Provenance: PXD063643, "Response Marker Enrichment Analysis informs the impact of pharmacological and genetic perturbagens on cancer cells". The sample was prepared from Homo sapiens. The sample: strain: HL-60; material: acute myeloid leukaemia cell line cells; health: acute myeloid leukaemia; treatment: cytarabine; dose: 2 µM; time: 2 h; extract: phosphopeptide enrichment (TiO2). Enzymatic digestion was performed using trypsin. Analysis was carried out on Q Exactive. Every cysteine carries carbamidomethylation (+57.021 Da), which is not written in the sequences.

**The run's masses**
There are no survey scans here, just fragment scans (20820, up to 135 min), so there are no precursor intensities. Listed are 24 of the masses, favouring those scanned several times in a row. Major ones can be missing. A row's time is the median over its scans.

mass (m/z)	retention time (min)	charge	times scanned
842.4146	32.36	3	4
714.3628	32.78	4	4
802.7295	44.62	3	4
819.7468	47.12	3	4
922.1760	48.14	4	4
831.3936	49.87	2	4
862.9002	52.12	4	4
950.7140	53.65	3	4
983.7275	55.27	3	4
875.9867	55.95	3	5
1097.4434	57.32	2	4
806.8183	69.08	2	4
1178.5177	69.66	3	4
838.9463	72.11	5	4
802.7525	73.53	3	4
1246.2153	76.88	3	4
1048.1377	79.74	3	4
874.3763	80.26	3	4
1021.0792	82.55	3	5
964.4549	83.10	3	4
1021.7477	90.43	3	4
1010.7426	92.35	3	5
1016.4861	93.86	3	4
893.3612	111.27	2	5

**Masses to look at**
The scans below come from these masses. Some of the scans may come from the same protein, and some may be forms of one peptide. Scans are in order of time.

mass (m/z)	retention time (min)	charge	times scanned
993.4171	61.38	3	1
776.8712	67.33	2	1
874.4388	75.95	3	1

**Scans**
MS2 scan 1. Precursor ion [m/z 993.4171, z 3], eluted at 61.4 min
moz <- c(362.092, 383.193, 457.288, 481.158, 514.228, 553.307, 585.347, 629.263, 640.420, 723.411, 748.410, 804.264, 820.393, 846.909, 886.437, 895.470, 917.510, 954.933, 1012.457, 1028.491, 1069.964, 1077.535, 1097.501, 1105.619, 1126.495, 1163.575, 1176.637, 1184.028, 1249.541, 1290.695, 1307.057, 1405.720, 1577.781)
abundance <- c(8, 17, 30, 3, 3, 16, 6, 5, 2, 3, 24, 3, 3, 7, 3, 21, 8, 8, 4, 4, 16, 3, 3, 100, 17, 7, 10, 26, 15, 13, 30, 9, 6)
Explained peaks: 457.288 y4, 585.347 y5, 748.410 y6, 895.470 y7, 1105.619 y9, 553.307 y9++, 1176.637 y10, 1290.695 y11, 1405.720 y12, 1577.781 y14, 846.909 y15++, 954.933 y17++, 1012.457 y18++, 1069.964 y19++, 1126.495 y20++, 1184.028 y21++, 1249.541 y22++, 1307.057 y23++, 383.193 b4-H3PO4, 514.228 b5-H3PO4, 629.263 b6-H3PO4
Likeliest peptide: S[Phospho]VVDMDLDDTDDGDDNAPLFYQPGKR
Posterior probability: 99%
Protein: E3 ubiquitin-protein ligase UBR5 (UBR5, O95071)

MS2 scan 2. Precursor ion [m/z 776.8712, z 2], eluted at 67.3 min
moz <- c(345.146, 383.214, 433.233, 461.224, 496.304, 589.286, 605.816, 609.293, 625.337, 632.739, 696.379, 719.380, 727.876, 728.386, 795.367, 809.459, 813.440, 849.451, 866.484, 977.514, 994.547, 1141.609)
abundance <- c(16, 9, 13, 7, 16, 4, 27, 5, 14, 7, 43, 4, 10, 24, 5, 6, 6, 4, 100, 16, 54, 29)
Explained peaks: 383.214 y3, 496.304 y4, 625.337 y5, 696.379 y6, 809.459 y7, 866.484 y8, 994.547 y9, 1141.609 y10, 849.451 y8-NH3, 977.514 y9-NH3, 605.816 y11-H3PO4++, 461.224 b4-H3PO4, 589.286 b5-H3PO4, 727.876 p-H3PO4++
Likeliest peptide: MLS[Phospho]FQGLAELAHR
Posterior probability: 99%
Protein: UDP-N-acetylglucosamine--peptide N-acetylglucosaminyltransferase 110 kDa subunit (OGT, O15294)

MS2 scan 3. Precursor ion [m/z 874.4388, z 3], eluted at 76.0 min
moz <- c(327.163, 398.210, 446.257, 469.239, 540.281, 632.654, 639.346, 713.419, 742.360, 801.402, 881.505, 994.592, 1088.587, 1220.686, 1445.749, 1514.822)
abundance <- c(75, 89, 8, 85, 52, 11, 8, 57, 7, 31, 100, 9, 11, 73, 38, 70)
Explained peaks: 446.257 y4, 713.419 y7, 881.505 y9, 994.592 y10, 1220.686 y12, 327.163 b4, 469.239 b6, 540.281 b7, 639.346 b8, 1514.822 y15-H3PO4
Likeliest peptide: [Acetyl]-AAAAAAAVGGQQPS[Phospho]QPELPAPGLALDK
Posterior probability: 90%
Protein: E3 ubiquitin-protein ligase UBR3 (UBR3, Q6ZT12)

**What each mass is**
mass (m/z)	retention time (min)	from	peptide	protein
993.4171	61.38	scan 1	S[Phospho]VVDMDLDDTDDGDDNAPLFYQPGKR	UBR5
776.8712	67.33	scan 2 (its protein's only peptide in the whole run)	MLS[Phospho]FQGLAELAHR	OGT (rests on one peptide)
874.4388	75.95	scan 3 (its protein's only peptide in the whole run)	[Acetyl]-AAAAAAAVGGQQPS[Phospho]QPELPAPGLALDK	UBR3 (rests on one peptide)